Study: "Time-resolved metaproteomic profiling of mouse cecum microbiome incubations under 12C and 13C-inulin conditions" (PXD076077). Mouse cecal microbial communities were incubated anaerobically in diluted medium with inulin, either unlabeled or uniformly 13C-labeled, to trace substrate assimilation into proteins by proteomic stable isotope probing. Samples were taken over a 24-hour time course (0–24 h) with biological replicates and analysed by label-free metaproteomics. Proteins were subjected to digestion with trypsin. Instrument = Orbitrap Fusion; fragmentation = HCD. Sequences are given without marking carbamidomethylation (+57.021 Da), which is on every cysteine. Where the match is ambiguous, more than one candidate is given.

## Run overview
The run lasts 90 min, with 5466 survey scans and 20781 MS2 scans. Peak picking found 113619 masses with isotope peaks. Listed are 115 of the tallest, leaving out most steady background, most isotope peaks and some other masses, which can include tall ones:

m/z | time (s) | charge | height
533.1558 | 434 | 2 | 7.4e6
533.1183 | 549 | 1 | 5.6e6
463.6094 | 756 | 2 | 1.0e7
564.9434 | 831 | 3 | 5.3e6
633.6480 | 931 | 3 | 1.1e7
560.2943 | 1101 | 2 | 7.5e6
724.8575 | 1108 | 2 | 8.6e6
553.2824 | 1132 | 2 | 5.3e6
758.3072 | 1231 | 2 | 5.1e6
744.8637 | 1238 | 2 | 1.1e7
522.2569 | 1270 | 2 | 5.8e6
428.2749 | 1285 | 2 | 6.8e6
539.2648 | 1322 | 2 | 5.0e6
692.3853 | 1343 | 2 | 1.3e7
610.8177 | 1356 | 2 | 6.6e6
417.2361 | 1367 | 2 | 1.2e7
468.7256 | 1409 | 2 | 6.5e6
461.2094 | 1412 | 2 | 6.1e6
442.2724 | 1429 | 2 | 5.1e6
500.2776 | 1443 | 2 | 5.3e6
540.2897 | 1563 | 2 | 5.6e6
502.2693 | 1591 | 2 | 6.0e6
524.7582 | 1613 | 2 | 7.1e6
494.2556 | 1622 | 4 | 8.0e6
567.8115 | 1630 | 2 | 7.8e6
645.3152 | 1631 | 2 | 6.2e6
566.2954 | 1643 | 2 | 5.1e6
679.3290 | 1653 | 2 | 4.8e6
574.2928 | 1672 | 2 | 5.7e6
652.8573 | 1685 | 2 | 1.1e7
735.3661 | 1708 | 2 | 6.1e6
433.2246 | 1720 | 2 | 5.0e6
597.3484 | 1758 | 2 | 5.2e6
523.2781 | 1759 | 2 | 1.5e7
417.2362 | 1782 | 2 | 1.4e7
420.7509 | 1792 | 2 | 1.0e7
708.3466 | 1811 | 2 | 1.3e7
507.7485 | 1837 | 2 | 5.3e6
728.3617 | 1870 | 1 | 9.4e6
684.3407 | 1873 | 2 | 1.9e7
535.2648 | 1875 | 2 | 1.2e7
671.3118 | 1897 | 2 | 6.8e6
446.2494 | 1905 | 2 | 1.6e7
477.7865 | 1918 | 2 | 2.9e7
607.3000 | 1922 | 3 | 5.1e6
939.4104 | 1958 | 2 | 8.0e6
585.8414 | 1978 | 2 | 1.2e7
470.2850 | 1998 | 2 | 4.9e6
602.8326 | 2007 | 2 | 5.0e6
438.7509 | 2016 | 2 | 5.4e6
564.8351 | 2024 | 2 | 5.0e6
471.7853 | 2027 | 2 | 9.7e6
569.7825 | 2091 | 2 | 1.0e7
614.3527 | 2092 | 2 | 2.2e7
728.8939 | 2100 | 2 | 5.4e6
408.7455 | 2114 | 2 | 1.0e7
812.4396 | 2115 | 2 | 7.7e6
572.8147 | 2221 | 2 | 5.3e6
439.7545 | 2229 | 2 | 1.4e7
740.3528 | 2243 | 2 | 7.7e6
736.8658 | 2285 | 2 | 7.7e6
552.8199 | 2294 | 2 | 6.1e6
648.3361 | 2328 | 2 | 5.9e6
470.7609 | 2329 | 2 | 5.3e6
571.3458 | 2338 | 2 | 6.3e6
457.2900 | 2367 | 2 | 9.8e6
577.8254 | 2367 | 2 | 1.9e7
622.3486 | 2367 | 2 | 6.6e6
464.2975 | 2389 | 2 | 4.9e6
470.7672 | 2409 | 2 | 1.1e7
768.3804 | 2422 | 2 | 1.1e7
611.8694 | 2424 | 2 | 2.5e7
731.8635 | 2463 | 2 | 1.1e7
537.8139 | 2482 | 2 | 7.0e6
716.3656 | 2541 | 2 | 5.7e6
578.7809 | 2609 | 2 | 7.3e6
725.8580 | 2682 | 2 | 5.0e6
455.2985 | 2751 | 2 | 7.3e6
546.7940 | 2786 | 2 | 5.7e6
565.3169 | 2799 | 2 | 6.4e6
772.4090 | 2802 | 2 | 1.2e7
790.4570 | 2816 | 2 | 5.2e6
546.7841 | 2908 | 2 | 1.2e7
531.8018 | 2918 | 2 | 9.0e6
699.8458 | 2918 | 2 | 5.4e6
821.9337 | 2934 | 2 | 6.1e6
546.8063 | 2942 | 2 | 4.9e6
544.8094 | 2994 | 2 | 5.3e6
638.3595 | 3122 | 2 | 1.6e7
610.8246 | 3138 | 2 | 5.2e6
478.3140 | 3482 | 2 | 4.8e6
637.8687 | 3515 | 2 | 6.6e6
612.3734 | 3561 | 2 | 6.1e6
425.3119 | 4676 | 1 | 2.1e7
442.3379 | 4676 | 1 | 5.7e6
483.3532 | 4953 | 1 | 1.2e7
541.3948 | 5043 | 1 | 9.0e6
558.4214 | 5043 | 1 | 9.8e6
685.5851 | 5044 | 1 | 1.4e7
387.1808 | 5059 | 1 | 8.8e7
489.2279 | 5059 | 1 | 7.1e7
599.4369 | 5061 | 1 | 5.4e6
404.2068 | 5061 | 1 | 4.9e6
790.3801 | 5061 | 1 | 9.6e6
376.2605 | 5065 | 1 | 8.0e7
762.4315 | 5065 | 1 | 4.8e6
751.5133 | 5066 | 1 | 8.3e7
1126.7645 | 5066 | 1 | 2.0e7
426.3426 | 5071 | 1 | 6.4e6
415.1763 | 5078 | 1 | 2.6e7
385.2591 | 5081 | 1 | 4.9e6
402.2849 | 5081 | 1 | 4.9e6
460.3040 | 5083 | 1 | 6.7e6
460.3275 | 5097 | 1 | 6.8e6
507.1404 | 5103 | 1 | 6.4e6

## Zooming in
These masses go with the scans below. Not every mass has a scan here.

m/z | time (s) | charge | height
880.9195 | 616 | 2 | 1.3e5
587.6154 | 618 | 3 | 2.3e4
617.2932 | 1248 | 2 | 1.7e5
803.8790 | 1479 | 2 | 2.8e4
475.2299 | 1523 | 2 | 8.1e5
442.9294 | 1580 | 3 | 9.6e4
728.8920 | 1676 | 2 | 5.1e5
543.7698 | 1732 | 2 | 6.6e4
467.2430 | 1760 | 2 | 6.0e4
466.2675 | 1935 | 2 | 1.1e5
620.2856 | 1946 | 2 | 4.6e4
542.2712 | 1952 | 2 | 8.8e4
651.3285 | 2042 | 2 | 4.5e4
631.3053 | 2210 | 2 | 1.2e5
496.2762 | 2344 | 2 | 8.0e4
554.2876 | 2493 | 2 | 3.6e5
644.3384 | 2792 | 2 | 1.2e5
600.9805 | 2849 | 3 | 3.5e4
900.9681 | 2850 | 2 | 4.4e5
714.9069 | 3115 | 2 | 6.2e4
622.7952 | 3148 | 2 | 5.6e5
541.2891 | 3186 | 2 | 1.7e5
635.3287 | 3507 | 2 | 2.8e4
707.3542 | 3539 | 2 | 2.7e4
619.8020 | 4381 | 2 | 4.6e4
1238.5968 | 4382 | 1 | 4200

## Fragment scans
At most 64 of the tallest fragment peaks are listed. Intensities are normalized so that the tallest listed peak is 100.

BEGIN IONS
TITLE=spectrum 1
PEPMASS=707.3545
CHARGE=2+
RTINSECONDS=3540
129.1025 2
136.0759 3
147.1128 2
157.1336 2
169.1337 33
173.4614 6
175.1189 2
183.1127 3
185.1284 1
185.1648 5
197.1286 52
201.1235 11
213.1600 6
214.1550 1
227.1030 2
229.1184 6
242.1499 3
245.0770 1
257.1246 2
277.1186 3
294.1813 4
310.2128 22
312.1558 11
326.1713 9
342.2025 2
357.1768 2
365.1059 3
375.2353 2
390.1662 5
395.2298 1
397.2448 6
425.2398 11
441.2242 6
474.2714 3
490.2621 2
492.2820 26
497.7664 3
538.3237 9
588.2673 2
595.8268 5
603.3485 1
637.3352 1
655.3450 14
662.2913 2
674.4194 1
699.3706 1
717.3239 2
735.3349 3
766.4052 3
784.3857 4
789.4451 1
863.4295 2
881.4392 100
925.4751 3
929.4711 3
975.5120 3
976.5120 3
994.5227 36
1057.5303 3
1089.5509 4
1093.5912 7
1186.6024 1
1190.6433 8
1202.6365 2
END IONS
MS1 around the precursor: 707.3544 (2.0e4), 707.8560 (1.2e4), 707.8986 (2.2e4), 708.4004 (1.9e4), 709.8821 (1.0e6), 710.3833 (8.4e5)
Identified fragments:
  175.1189 y(1)
  375.2353 y(3)
  490.2621 y(4)
  603.3485 y(5)
  766.4052 y(6)
  929.4711 y(7)
  1057.5303 y(8)
  229.1184 b(2)
  357.1768 b(3)
  201.1235 a(2)
  136.0759 Y immonium
Candidate: DIQQYYLDSLR (0.90)

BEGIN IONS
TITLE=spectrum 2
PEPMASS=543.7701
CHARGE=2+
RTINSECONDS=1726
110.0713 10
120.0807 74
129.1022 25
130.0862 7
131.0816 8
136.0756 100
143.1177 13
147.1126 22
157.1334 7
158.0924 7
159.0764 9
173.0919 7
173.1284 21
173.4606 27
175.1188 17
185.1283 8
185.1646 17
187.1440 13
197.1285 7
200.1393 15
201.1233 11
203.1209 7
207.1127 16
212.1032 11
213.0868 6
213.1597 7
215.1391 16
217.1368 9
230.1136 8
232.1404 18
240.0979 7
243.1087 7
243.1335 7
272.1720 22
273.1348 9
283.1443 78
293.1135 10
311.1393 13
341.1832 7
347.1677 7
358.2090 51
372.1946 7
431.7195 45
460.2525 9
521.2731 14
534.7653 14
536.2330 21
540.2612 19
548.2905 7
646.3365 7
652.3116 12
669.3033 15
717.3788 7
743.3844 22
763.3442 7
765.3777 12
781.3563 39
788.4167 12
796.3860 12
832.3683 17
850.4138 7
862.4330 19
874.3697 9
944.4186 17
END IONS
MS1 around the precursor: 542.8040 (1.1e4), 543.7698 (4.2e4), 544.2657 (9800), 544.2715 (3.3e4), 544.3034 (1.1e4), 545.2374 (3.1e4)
Identified fragments:
  175.1188 y(1)
  232.1404 y(2)
  347.1677 y(3)
  460.2525 y(4)
  646.3365 y(5)
  743.3844 y(6)
  372.1946 y(6)^2+
  243.1087 b(3)
  158.0924 a(2)
  534.7653 p-H2O^2+
Candidate: QGGTPWLDGR (0.90)

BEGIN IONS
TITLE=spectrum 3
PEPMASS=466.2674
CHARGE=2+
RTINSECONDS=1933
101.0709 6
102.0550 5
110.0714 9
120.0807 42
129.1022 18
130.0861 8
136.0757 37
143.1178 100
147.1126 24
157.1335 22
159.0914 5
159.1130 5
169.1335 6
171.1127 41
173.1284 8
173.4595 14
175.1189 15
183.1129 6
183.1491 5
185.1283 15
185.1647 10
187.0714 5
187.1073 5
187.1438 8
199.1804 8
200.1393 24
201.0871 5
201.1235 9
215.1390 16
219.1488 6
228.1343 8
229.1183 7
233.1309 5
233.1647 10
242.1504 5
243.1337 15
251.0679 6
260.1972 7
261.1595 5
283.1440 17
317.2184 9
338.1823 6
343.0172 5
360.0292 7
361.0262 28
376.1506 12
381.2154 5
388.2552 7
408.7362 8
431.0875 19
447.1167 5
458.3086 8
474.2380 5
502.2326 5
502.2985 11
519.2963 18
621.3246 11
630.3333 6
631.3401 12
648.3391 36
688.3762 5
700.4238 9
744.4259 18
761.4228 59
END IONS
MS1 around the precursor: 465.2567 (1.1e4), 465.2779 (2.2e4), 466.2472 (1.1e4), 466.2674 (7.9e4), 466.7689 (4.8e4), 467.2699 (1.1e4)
Identified fragments:
  147.1126 y(1)
  260.1972 y(2)
  317.2184 y(3)
  388.2552 y(4)
  519.2963 y(5)
  648.3391 y(6)
  761.4228 y(7)
  381.2154 y(7)^2+
  171.1127 b(2)
  129.1022 y(1)-H2O
  130.0861 y(1)-NH3
  630.3333 y(6)-H2O
  143.1178 a(2)
  242.1504 AGI internal
  102.0550 E immonium
Candidate: AVIEMAGIK (0.99)

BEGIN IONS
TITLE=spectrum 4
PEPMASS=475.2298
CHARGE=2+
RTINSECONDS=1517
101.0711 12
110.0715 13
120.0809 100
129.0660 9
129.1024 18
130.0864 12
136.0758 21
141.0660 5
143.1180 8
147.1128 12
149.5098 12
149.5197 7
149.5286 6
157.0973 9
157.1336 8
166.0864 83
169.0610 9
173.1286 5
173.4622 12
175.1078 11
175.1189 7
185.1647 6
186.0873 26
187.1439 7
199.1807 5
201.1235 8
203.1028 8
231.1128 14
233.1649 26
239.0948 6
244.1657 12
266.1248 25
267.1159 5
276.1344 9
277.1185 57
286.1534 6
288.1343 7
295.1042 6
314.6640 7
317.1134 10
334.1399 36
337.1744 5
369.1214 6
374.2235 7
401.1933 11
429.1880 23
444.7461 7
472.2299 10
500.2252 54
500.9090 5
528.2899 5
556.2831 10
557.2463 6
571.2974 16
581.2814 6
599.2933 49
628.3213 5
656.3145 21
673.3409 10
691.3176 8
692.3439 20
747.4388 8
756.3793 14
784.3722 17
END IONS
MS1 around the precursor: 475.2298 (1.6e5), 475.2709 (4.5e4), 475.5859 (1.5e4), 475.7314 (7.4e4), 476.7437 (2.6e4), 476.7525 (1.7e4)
Identified fragments:
  166.0864 y(1)
  129.0660 b(2)
  266.1248 b(3)
  429.1880 b(4)
  500.2252 b(5)
  599.2933 b(6)
  656.3145 b(7)
  784.3722 b(8)
  276.1344 y(2)-H2O
  277.1185 y(2)-NH3
  334.1399 y(3)-NH3
  581.2814 b(6)-H2O
  101.0711 a(2)
  401.1933 a(4)
  472.2299 a(5)
  571.2974 a(6)
  628.3213 a(7)
  756.3793 a(8)
  129.1024 VG-CO internal
  157.0973 VG internal
  186.0873 GQ internal
  110.0715 H immonium
  120.0809 F immonium
  136.0758 Y immonium
Candidate: AGHYAVGQF (0.99)

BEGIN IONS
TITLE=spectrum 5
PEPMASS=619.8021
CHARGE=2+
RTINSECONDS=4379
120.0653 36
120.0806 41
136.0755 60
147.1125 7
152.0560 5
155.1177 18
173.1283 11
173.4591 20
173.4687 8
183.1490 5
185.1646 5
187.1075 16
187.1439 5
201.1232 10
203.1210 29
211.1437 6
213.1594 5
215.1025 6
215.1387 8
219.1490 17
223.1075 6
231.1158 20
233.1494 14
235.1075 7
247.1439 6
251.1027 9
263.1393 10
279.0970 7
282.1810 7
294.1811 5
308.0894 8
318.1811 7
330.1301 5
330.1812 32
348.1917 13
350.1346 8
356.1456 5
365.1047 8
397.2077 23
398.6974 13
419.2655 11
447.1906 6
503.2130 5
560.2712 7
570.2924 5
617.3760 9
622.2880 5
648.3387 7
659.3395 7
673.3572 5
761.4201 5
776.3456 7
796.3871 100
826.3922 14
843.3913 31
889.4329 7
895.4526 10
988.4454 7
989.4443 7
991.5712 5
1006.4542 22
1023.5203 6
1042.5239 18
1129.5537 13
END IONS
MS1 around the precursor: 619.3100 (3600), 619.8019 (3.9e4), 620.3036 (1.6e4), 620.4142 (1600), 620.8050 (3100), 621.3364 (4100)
Identified fragments:
  120.0653 y(1)
  233.1494 y(2)
  231.1158 b(2)
  447.1906 b(4)
  843.3913 b(8)
  1006.4542 b(9)
  215.1387 y(2)-H2O
  889.4329 y(8)-H2O
  988.4454 b(9)-H2O
  203.1210 a(2)
  282.1810 PIA internal
  350.1346 ADY internal
  397.2077 DPIA internal
  560.2712 PIADY internal
  673.3572 PIADYL internal
  136.0755 Y immonium
  989.4443 b(9)-H2O 13C
Candidate: VMTDPIADYLT (0.99)

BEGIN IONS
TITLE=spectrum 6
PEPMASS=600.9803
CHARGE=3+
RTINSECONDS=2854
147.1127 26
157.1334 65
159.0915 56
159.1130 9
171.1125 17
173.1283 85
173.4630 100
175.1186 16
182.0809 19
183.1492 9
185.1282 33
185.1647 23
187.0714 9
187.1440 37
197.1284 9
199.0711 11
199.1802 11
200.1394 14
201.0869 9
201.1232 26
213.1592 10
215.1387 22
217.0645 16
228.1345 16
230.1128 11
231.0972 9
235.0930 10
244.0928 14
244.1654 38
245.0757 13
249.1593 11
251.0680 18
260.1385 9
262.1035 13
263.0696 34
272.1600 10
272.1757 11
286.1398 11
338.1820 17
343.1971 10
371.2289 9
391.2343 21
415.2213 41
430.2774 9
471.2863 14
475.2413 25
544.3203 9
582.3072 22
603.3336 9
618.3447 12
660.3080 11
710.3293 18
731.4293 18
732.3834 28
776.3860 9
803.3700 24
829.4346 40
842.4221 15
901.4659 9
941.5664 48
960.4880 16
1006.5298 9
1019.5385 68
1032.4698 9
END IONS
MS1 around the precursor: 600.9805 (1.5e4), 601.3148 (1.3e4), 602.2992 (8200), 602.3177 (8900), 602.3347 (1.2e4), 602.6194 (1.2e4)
Identified fragments:
  175.1186 y(1)
  430.2774 y(4)
  544.3203 y(5)
  338.1820 y(6)^2+
  732.3834 y(7)
  829.4346 y(8)
  415.2213 y(8)^2+
  215.1387 b(2)
  272.1600 b(3)
  371.2289 b(4)
  901.4659 b(10)
  197.1284 b(2)-H2O
  187.1440 a(2)
  244.1654 a(3)
  244.0928 GDA internal
Candidate: TIGVLTSGGDAPGMNAAIR (0.99)

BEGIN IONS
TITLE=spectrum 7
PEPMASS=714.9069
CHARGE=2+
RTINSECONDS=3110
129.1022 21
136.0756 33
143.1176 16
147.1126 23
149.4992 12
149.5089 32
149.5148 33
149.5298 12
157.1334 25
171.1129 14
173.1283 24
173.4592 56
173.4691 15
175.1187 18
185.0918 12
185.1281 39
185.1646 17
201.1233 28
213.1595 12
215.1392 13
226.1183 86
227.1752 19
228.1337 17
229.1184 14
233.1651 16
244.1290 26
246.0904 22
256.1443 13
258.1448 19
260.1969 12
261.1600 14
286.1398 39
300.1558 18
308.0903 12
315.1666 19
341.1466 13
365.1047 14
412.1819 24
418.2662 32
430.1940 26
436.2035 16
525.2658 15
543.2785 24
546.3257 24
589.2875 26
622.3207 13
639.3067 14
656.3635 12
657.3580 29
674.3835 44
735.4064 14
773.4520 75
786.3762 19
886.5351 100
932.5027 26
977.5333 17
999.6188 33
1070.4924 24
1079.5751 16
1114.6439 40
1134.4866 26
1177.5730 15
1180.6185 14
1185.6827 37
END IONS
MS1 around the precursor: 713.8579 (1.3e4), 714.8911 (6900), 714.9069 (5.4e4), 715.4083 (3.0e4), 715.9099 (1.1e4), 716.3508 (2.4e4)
Identified fragments:
  147.1126 y(1)
  260.1969 y(2)
  418.2662 y(4)
  546.3257 y(5)
  674.3835 y(6)
  773.4520 y(7)
  886.5351 y(8)
  999.6188 y(9)
  1114.6439 y(10)
  1185.6827 y(11)
  244.1290 b(3)
  315.1666 b(4)
  430.1940 b(5)
  543.2785 b(6)
  656.3635 b(7)
  129.1022 y(1)-H2O
  657.3580 y(6)-NH3
  226.1183 b(3)-H2O
  412.1819 b(5)-H2O
  525.2658 b(6)-H2O
  143.1176 VA-CO internal
  171.1129 VA internal
  185.1646 LV-CO internal
  201.1233 DI-CO internal
  213.1595 LV internal
  215.1392 TL internal
  227.1752 IL internal
  228.1337 VQ internal
  229.1184 DI internal
  258.1448 SVA internal
  286.1398 VAD internal
  300.1558 ADI internal
Candidate: GSVADILVQQGTLK (0.99)

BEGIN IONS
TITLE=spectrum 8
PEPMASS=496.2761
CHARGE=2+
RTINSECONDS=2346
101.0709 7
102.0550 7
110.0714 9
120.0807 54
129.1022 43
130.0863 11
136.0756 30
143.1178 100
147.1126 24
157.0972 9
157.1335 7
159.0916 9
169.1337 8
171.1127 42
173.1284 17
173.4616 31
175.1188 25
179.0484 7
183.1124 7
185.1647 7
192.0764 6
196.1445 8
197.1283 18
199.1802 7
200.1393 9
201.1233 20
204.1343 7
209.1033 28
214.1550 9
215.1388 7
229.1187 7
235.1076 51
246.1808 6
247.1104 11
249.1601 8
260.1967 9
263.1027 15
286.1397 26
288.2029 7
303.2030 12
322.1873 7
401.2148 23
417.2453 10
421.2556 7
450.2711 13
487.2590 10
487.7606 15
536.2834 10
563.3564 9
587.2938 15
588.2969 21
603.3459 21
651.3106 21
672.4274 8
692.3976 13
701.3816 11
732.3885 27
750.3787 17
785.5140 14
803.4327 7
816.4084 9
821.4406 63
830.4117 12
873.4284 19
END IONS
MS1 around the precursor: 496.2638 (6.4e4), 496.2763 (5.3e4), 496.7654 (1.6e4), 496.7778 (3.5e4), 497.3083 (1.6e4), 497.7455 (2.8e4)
Identified fragments:
  147.1126 y(1)
  246.1808 y(2)
  303.2030 y(3)
  450.2711 y(4)
  563.3564 y(5)
  692.3976 y(6)
  821.4406 y(7)
  171.1127 b(2)
  129.1022 y(1)-H2O
  130.0863 y(1)-NH3
  803.4327 y(7)-H2O
  143.1178 a(2)
  487.7606 p-NH3^2+
  102.0550 E immonium
  120.0807 F immonium
Candidate: AVEEIFGVK (0.99)

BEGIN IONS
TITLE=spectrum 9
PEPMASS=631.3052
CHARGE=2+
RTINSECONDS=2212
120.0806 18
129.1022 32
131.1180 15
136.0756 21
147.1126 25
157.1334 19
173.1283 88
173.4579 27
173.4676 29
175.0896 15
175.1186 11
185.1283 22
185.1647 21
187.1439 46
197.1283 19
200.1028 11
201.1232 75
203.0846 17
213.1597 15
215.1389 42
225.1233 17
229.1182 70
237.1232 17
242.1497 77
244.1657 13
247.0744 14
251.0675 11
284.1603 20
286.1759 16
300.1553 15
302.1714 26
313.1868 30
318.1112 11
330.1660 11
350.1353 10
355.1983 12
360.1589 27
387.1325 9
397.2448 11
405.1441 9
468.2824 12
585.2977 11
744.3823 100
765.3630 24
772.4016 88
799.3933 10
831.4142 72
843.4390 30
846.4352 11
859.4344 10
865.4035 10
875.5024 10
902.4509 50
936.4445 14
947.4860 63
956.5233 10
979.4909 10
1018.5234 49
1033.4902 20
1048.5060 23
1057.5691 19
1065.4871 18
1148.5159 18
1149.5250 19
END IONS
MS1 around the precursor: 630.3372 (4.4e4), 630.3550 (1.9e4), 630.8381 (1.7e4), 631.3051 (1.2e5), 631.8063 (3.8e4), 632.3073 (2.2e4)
Identified fragments:
  175.1186 y(1)
  744.3823 y(6)
  831.4142 y(7)
  902.4509 y(8)
  1033.4902 y(9)
  1148.5159 y(10)
  229.1182 b(2)
  360.1589 b(3)
  201.1232 a(2)
  318.1112 DMA internal
  405.1441 DMAS internal
  1149.5250 y(10) 13C
Candidate: IDMASPNINMR (0.99)

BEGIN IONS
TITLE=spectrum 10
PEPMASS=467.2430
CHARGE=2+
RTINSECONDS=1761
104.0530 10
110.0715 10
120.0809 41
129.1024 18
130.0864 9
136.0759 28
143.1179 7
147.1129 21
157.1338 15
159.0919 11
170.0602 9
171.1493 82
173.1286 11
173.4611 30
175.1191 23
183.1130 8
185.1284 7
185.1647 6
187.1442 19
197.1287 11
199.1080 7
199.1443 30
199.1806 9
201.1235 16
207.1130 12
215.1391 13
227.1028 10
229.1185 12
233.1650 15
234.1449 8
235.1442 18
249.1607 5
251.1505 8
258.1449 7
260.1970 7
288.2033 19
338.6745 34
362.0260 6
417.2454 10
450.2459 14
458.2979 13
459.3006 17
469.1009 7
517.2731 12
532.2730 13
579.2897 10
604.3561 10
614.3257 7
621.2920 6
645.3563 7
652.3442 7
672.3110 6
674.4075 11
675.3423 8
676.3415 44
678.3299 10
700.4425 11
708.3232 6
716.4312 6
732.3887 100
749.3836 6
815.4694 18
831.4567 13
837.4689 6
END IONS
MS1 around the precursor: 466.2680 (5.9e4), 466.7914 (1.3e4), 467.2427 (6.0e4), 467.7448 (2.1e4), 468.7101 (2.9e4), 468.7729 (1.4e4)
Identified fragments: no ion series assigned
Candidate: no reliable match

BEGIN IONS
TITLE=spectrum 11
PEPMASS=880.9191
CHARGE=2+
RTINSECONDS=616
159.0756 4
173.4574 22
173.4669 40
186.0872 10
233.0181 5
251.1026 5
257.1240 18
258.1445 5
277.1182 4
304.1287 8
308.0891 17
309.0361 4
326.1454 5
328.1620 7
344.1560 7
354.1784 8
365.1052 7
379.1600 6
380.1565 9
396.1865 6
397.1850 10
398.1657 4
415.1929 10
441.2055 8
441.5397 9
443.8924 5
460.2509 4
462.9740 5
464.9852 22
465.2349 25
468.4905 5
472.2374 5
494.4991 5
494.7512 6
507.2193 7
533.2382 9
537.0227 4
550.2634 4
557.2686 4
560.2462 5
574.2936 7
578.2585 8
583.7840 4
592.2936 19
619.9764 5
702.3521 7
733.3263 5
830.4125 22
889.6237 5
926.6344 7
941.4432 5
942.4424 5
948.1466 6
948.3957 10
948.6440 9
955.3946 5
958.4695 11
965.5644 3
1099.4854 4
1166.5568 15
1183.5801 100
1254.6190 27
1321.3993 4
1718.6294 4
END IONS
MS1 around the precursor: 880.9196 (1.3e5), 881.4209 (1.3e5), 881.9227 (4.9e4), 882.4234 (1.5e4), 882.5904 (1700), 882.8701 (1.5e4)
Identified fragments:
  460.2509 y(4)
  574.2936 y(5)
  702.3521 y(6)
  830.4125 y(8)
  958.4695 y(9)
  1183.5801 y(11)
  592.2936 y(11)^2+
  1254.6190 y(12)
  251.1026 b(2)
  379.1600 b(4)
  507.2193 b(5)
  578.2585 b(6)
  258.1445 y(2)-NH3
  557.2686 y(5)-NH3
  941.4432 y(9)-NH3
  1166.5568 y(11)-NH3
  583.7840 y(11)-NH3^2+
  304.1287 b(3)-H2O
  560.2462 b(6)-H2O
  550.2634 a(6)
  159.0756 SA internal
  186.0872 GQ internal
  257.1240 QQ internal
  328.1620 AGQA internal
  344.1560 SAGQ internal
  354.1784 PQQ internal
  942.4424 y(9)-NH3 13C
Candidate: YSAGQAPQQGAQNGQQK (0.99)

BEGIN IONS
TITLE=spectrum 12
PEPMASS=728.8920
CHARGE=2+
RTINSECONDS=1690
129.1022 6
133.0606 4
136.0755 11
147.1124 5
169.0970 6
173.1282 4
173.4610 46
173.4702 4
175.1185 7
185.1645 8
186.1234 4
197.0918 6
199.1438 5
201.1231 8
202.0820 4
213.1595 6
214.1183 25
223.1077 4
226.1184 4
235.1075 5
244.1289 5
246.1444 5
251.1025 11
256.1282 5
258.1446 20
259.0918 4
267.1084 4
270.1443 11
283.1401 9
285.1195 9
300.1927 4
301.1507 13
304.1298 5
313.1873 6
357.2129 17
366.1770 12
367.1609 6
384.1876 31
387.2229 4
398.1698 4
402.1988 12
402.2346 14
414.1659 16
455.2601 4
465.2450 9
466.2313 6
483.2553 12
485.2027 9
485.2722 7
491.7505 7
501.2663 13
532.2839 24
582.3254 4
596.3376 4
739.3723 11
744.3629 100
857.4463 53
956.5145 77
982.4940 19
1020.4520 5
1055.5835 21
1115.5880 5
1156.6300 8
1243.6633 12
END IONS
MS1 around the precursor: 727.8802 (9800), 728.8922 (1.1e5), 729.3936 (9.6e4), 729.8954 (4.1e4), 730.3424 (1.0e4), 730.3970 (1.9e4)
Identified fragments:
  175.1185 y(1)
  532.2839 y(5)
  744.3629 y(7)
  857.4463 y(8)
  956.5145 y(9)
  1055.5835 y(10)
  1156.6300 y(11)
  1243.6633 y(12)
  214.1183 b(2)
  301.1507 b(3)
  402.1988 b(4)
  501.2663 b(5)
  197.0918 b(2)-NH3
  283.1401 b(3)-H2O
  384.1876 b(4)-H2O
  483.2553 b(5)-H2O
  582.3254 b(6)-H2O
  186.1234 a(2)
  173.1282 TV-CO internal
  185.1645 VL-CO internal
  199.1438 VV internal
  201.1231 TV internal
  202.0820 NS internal
  213.1595 VL internal
  226.1184 AAT-H2O internal
  244.1289 AAT internal
  300.1927 TVV internal
  387.2229 STVV internal
  398.1698 PDNA internal
Candidate: VNSTVVLPDNAATR (0.99)

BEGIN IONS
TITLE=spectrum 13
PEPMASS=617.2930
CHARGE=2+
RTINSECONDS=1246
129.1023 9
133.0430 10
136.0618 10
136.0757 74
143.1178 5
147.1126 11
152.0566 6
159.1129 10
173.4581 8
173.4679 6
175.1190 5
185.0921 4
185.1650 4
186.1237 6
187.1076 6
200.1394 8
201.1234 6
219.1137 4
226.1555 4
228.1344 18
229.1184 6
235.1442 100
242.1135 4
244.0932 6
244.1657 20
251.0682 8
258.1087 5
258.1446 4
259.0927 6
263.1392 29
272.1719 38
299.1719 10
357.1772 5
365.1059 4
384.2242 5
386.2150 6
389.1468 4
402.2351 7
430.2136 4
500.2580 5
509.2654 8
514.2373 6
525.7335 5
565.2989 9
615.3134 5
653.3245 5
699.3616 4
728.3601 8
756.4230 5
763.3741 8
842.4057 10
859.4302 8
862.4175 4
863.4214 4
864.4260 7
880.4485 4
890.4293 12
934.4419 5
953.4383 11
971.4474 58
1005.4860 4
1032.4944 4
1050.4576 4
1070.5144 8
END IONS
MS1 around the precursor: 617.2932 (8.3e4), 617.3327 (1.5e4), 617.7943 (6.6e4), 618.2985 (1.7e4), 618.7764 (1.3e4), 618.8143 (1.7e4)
Identified fragments:
  147.1126 y(1)
  244.1657 y(2)
  402.2351 y(4)
  565.2989 y(5)
  728.3601 y(6)
  842.4057 y(7)
  971.4474 y(8)
  1070.5144 y(9)
  263.1392 b(2)
  129.1023 y(1)-H2O
  226.1555 y(2)-H2O
  384.2242 y(4)-H2O
  953.4383 y(8)-H2O
  235.1442 a(2)
  201.1234 VE-CO internal
  229.1184 VE internal
  244.0932 EN internal
  136.0757 Y immonium
Candidate: YVENYYGTPK (0.99)

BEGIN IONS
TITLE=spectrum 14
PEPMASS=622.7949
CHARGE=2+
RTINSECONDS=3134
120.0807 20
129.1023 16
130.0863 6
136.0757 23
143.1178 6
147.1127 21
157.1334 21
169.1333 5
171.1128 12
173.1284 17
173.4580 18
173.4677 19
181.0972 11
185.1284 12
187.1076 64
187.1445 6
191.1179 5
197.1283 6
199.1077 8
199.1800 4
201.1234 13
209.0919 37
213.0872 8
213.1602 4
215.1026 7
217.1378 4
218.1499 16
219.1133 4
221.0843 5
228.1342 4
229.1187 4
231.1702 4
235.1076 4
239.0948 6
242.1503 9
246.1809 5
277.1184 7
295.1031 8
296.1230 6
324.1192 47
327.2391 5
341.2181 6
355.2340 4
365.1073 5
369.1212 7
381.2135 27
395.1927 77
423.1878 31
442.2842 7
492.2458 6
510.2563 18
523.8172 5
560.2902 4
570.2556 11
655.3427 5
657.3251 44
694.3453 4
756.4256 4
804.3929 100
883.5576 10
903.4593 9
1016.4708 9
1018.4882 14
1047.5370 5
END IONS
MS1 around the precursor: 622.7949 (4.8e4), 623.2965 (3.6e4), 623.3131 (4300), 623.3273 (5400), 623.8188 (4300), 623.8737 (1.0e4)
Identified fragments:
  147.1127 y(1)
  218.1499 y(2)
  381.2135 y(3)
  510.2563 y(4)
  657.3251 y(5)
  804.3929 y(6)
  903.4593 y(7)
  1018.4882 y(8)
  129.1023 y(1)-H2O
  130.0863 y(1)-NH3
  201.1234 y(2)-NH3
  492.2458 y(4)-H2O
  209.0919 b(2)-H2O
  324.1192 b(3)-H2O
  423.1878 b(4)-H2O
  570.2556 b(5)-H2O
  199.1077 a(2)
  187.1076 DV-CO internal
  213.0872 PD internal
  215.1026 DV internal
  235.1076 YA internal
  277.1184 FE internal
  120.0807 F immonium
  136.0757 Y immonium
Candidate: EPDVFFEYAK (0.99)

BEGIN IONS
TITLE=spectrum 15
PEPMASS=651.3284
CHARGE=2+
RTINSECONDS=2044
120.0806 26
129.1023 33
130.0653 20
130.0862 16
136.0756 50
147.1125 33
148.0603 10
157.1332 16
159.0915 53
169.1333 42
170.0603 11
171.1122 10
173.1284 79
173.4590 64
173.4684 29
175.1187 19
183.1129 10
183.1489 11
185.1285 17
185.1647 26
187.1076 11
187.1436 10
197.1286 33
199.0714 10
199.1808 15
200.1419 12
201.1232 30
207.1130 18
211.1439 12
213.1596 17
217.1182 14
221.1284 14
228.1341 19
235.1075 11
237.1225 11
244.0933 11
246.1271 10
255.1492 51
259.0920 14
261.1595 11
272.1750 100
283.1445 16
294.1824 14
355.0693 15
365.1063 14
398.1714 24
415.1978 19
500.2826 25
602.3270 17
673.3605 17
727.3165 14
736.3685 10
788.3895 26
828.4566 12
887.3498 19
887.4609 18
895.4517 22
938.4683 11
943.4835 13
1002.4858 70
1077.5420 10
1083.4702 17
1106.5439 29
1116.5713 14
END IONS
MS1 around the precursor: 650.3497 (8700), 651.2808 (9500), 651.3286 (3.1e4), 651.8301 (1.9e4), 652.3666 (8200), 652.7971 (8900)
Identified fragments:
  147.1125 y(1)
  602.3270 y(6)
  673.3605 y(7)
  788.3895 y(8)
  887.4609 y(9)
  1002.4858 y(10)
  415.1978 b(3)
  129.1023 y(1)-H2O
  130.0862 y(1)-NH3
  201.1232 y(2)-NH3
  272.1750 a(2)
  159.0915 W immonium
Candidate: WLDVDAANAQAK (0.99)

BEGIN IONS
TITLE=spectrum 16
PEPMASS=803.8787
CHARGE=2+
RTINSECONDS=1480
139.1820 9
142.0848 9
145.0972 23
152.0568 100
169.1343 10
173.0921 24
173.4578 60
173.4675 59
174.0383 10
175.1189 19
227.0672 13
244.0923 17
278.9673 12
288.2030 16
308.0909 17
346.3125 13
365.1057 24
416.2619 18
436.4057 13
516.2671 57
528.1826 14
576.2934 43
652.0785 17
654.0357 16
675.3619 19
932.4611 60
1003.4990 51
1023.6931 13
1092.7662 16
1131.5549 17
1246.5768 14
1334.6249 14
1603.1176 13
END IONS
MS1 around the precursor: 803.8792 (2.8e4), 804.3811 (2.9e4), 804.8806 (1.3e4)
Identified fragments:
  175.1189 y(1)
  288.2030 y(2)
  416.2619 y(4)
  576.2934 y(5)
  675.3619 y(6)
  932.4611 y(8)
  1003.4990 y(9)
  1131.5549 y(10)
  1246.5768 y(11)
  173.0921 b(2)
  145.0972 a(2)
Candidate: TATSDQAQEVCGAIR (0.99)

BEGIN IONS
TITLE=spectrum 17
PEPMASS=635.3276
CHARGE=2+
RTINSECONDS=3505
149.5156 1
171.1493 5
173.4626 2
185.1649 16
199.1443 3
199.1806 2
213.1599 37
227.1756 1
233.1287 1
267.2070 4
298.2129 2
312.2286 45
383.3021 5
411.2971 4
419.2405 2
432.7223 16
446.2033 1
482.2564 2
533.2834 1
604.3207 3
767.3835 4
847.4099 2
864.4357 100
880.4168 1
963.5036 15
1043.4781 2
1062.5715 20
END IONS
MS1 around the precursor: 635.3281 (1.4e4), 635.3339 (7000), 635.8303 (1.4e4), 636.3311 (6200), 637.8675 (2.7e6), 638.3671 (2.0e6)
Identified fragments:
  880.4168 y(7)
  1043.4781 y(8)
  227.1756 b(2)
  199.1806 a(2)
Candidate: LLYDFLDQSR (0.45)

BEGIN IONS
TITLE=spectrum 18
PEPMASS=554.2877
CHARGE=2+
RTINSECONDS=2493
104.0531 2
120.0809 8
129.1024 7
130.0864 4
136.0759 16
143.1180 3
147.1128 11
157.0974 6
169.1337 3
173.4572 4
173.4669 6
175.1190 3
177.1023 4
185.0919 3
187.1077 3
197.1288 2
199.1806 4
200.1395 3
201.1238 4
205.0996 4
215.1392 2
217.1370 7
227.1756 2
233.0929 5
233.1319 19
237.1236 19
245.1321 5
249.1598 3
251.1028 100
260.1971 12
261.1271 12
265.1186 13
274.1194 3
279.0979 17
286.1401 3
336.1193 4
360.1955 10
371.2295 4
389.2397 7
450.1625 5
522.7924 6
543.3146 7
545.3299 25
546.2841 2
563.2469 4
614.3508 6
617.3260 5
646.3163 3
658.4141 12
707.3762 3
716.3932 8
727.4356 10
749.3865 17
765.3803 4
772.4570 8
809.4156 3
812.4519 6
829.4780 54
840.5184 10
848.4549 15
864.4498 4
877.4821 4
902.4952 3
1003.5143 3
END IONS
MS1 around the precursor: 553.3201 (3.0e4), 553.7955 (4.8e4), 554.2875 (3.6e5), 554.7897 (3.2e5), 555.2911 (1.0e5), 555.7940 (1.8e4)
Identified fragments:
  147.1128 y(1)
  260.1971 y(2)
  389.2397 y(3)
  545.3299 y(5)
  658.4141 y(6)
  772.4570 y(7)
  829.4780 y(8)
  279.0979 b(2)
  336.1193 b(3)
  450.1625 b(4)
  563.2469 b(5)
  129.1024 y(1)-H2O
  130.0864 y(1)-NH3
  371.2295 y(3)-H2O
  812.4519 y(8)-NH3
  251.1028 a(2)
  157.0974 GV internal
  286.1401 GVE internal
  136.0759 Y immonium
Candidate: DYGNLGVELK (0.99)

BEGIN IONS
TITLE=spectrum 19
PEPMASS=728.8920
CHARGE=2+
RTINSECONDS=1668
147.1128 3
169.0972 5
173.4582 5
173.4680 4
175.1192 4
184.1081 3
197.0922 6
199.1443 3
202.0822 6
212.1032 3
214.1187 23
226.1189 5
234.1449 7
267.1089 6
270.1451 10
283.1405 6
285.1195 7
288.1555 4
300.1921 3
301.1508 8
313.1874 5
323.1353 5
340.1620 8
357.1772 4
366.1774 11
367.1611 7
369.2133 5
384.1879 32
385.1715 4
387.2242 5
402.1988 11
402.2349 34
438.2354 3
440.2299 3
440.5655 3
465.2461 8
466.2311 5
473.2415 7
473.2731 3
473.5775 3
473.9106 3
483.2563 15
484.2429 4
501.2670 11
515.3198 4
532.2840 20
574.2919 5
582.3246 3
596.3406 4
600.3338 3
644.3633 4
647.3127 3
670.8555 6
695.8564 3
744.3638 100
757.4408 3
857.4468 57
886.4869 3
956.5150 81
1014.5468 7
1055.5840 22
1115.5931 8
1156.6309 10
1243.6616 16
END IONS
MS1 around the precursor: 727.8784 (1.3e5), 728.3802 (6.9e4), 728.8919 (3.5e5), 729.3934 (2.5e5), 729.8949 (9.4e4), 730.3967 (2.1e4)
Same precursor as scan 12 and at about the same time. The peaks in common include that scan's y(1), y(5), y(7), y(8), y(9), y(10), y(11) and y(12).
Identified fragments:
  175.1192 y(1)
  532.2840 y(5)
  647.3127 y(6)
  744.3638 y(7)
  857.4468 y(8)
  956.5150 y(9)
  1055.5840 y(10)
  1156.6309 y(11)
  1243.6616 y(12)
  214.1187 b(2)
  301.1508 b(3)
  402.1988 b(4)
  501.2670 b(5)
  600.3338 b(6)
  197.0922 b(2)-NH3
  283.1405 b(3)-H2O
  384.1879 b(4)-H2O
  385.1715 b(4)-NH3
  483.2563 b(5)-H2O
  484.2429 b(5)-NH3
  582.3246 b(6)-H2O
  473.2731 a(5)
  199.1443 VV internal
  202.0822 NS internal
  270.1451 STV-H2O internal
  288.1555 STV internal
  300.1921 TVV internal
  387.2242 STVV internal
Candidate: VNSTVVLPDNAATR (0.99)
Probable second peptide in the scan: NPQTGAEIEIPASK, charge 2, m/z 727.88; its peaks: y(1) 147.1128, b(2) 212.1032, y(2) 234.1449, b(3) 340.1620, y(4) 402.2349, y(5) 515.3198, y(6) 644.3633, y(7) 757.4408, y(8) 886.4869, y(10) 1014.5468, y(11) 1115.5931

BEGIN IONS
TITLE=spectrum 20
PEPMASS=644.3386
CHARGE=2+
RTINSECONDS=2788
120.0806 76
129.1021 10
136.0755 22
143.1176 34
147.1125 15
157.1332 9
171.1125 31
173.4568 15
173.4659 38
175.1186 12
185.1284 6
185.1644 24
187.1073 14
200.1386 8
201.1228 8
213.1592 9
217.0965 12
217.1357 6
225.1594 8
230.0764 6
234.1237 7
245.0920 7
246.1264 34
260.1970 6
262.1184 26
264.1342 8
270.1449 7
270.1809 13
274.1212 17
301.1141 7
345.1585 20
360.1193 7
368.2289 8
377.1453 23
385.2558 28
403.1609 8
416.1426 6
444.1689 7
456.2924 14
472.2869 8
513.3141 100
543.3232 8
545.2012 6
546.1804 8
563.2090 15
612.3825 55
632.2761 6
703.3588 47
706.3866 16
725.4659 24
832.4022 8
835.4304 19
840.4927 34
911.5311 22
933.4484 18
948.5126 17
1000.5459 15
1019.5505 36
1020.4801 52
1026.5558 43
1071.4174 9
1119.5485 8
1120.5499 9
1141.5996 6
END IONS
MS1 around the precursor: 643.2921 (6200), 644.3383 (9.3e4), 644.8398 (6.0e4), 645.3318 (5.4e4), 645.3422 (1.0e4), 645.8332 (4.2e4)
Identified fragments:
  175.1186 y(1)
  385.2558 y(3)
  456.2924 y(4)
  513.3141 y(5)
  612.3825 y(6)
  725.4659 y(7)
  840.4927 y(8)
  911.5311 y(9)
  1026.5558 y(10)
  262.1184 b(2)
  377.1453 b(3)
  563.2090 b(5)
  368.2289 y(3)-NH3
  245.0920 b(2)-NH3
  360.1193 b(3)-NH3
  545.2012 b(5)-H2O
  546.1804 b(5)-NH3
  234.1237 a(2)
  185.1644 LV-CO internal
  213.1592 LV internal
  230.0764 ND internal
  270.1809 LVG internal
  301.1141 NDA internal
  416.1426 NDAD internal
  120.0806 F immonium
Candidate: FNDADLVGAPLR (0.99)

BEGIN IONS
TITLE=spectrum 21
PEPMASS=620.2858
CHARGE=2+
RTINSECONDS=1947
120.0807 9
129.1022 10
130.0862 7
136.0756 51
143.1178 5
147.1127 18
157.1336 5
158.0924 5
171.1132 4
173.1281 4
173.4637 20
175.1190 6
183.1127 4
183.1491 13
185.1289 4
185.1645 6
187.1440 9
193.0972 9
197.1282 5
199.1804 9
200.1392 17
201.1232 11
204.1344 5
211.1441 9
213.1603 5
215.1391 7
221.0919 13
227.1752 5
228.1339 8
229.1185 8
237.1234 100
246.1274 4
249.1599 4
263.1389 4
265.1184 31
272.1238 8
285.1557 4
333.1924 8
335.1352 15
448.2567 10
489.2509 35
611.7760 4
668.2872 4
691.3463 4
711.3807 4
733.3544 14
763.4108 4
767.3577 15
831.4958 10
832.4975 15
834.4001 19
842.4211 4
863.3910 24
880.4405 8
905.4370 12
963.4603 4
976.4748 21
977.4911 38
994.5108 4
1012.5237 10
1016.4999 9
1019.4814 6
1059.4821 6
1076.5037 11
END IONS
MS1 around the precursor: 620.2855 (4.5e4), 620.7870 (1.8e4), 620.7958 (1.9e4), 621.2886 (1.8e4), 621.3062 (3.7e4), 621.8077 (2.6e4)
Identified fragments:
  147.1127 y(1)
  333.1924 y(2)
  733.3544 y(6)
  834.4001 y(7)
  905.4370 y(8)
  1019.4814 y(9)
  1076.5037 y(10)
  221.0919 b(2)
  335.1352 b(3)
  129.1022 y(1)-H2O
  130.0862 y(1)-NH3
  1059.4821 y(10)-NH3
  193.0972 a(2)
  611.7760 p-NH3^2+
  136.0756 Y immonium
Candidate: YGNATGDDLWK (0.99)

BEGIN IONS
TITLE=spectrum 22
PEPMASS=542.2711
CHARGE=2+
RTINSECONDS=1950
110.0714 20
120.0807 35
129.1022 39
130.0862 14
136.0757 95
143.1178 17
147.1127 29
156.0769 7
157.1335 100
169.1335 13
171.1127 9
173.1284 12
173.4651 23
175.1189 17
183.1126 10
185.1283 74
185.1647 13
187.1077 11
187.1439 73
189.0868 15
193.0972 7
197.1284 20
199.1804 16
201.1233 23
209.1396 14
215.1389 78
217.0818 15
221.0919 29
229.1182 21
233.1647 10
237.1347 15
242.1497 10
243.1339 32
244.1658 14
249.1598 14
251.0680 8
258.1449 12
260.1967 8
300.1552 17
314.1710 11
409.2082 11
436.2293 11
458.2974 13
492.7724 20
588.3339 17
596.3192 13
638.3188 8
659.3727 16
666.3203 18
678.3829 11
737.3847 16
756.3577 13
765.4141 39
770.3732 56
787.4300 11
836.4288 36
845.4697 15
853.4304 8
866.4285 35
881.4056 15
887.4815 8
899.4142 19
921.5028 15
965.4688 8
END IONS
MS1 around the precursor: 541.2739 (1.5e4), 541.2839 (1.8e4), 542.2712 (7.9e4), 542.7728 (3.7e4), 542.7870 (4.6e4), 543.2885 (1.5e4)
Identified fragments:
  147.1127 y(1)
  409.2082 y(3)
  770.3732 y(6)
  899.4142 y(7)
  185.1283 b(2)
  314.1710 b(3)
  129.1022 y(1)-H2O
  130.0862 y(1)-NH3
  881.4056 y(7)-H2O
  157.1335 a(2)
  120.0807 F immonium
  136.0757 Y immonium
Candidate: ALEPTYFDK (0.95)

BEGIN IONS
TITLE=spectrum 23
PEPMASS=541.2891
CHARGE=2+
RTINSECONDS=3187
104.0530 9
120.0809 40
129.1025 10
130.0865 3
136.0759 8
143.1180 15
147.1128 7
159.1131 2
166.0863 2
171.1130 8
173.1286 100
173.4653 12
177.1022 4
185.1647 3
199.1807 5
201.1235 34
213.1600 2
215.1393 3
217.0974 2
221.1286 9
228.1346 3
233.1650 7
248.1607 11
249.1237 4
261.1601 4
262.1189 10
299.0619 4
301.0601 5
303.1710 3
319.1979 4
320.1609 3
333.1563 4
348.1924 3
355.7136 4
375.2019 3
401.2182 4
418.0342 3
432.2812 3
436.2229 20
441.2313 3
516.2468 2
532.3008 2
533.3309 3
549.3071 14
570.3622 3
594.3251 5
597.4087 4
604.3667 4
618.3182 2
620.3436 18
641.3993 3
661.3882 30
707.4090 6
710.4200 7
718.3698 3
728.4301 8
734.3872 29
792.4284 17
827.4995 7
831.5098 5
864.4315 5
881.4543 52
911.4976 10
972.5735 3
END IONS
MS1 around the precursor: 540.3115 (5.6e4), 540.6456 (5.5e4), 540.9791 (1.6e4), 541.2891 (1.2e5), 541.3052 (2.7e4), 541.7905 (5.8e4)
Identified fragments:
  147.1128 y(1)
  248.1607 y(2)
  436.2229 y(4)
  549.3071 y(5)
  620.3436 y(6)
  734.3872 y(7)
  881.4543 y(8)
  441.2313 y(8)^2+
  201.1235 b(2)
  348.1924 b(3)
  129.1025 y(1)-H2O
  130.0865 y(1)-NH3
  864.4315 y(8)-NH3
  516.2468 b(5)-NH3
  173.1286 a(2)
  143.1180 LG-CO internal
  171.1130 LG internal
  233.1650 LF-CO internal
  261.1601 LF internal
  262.1189 FN internal
  333.1563 FNA internal
  375.2019 LFN internal
  104.0530 M immonium
  120.0809 F immonium
Candidate: SLFNALGMTK (0.99)
Probable second peptide in the scan: LKGASLASVMGATLATK, charge 3, m/z 540.31; its peaks: y(3) 319.1979, y(4) 432.2812, y(5) 533.3309, b(6) 570.3622, y(6) 604.3667, b(7) 641.3993, y(7) 661.3882, b(8) 728.4301, y(8) 792.4284, b(9) 827.4995

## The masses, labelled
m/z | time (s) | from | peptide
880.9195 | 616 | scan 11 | YSAGQAPQQGAQNGQQK
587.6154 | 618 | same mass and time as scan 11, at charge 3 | YSAGQAPQQGAQNGQQK
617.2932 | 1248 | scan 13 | YVENYYGTPK
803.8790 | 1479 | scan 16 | TATSDQAQEVCGAIR
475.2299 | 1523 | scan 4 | AGHYAVGQF
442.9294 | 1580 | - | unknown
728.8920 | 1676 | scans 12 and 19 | VNSTVVLPDNAATR
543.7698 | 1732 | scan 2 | QGGTPWLDGR
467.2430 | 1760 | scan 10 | unknown
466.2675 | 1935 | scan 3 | AVIEMAGIK
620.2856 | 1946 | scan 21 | YGNATGDDLWK
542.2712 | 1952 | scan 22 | ALEPTYFDK
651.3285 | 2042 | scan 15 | WLDVDAANAQAK
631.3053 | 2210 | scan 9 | IDMASPNINMR
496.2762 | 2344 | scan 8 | AVEEIFGVK
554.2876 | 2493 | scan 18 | DYGNLGVELK
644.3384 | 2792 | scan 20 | FNDADLVGAPLR
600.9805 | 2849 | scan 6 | TIGVLTSGGDAPGMNAAIR
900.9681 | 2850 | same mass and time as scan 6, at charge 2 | TIGVLTSGGDAPGMNAAIR
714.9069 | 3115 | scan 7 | GSVADILVQQGTLK
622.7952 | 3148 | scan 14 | EPDVFFEYAK
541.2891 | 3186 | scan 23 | SLFNALGMTK
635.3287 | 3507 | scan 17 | LLYDFLDQSR (only a guess)
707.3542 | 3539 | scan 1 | DIQQYYLDSLR
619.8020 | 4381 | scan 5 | VMTDPIADYLT
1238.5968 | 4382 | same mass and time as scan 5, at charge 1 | VMTDPIADYLT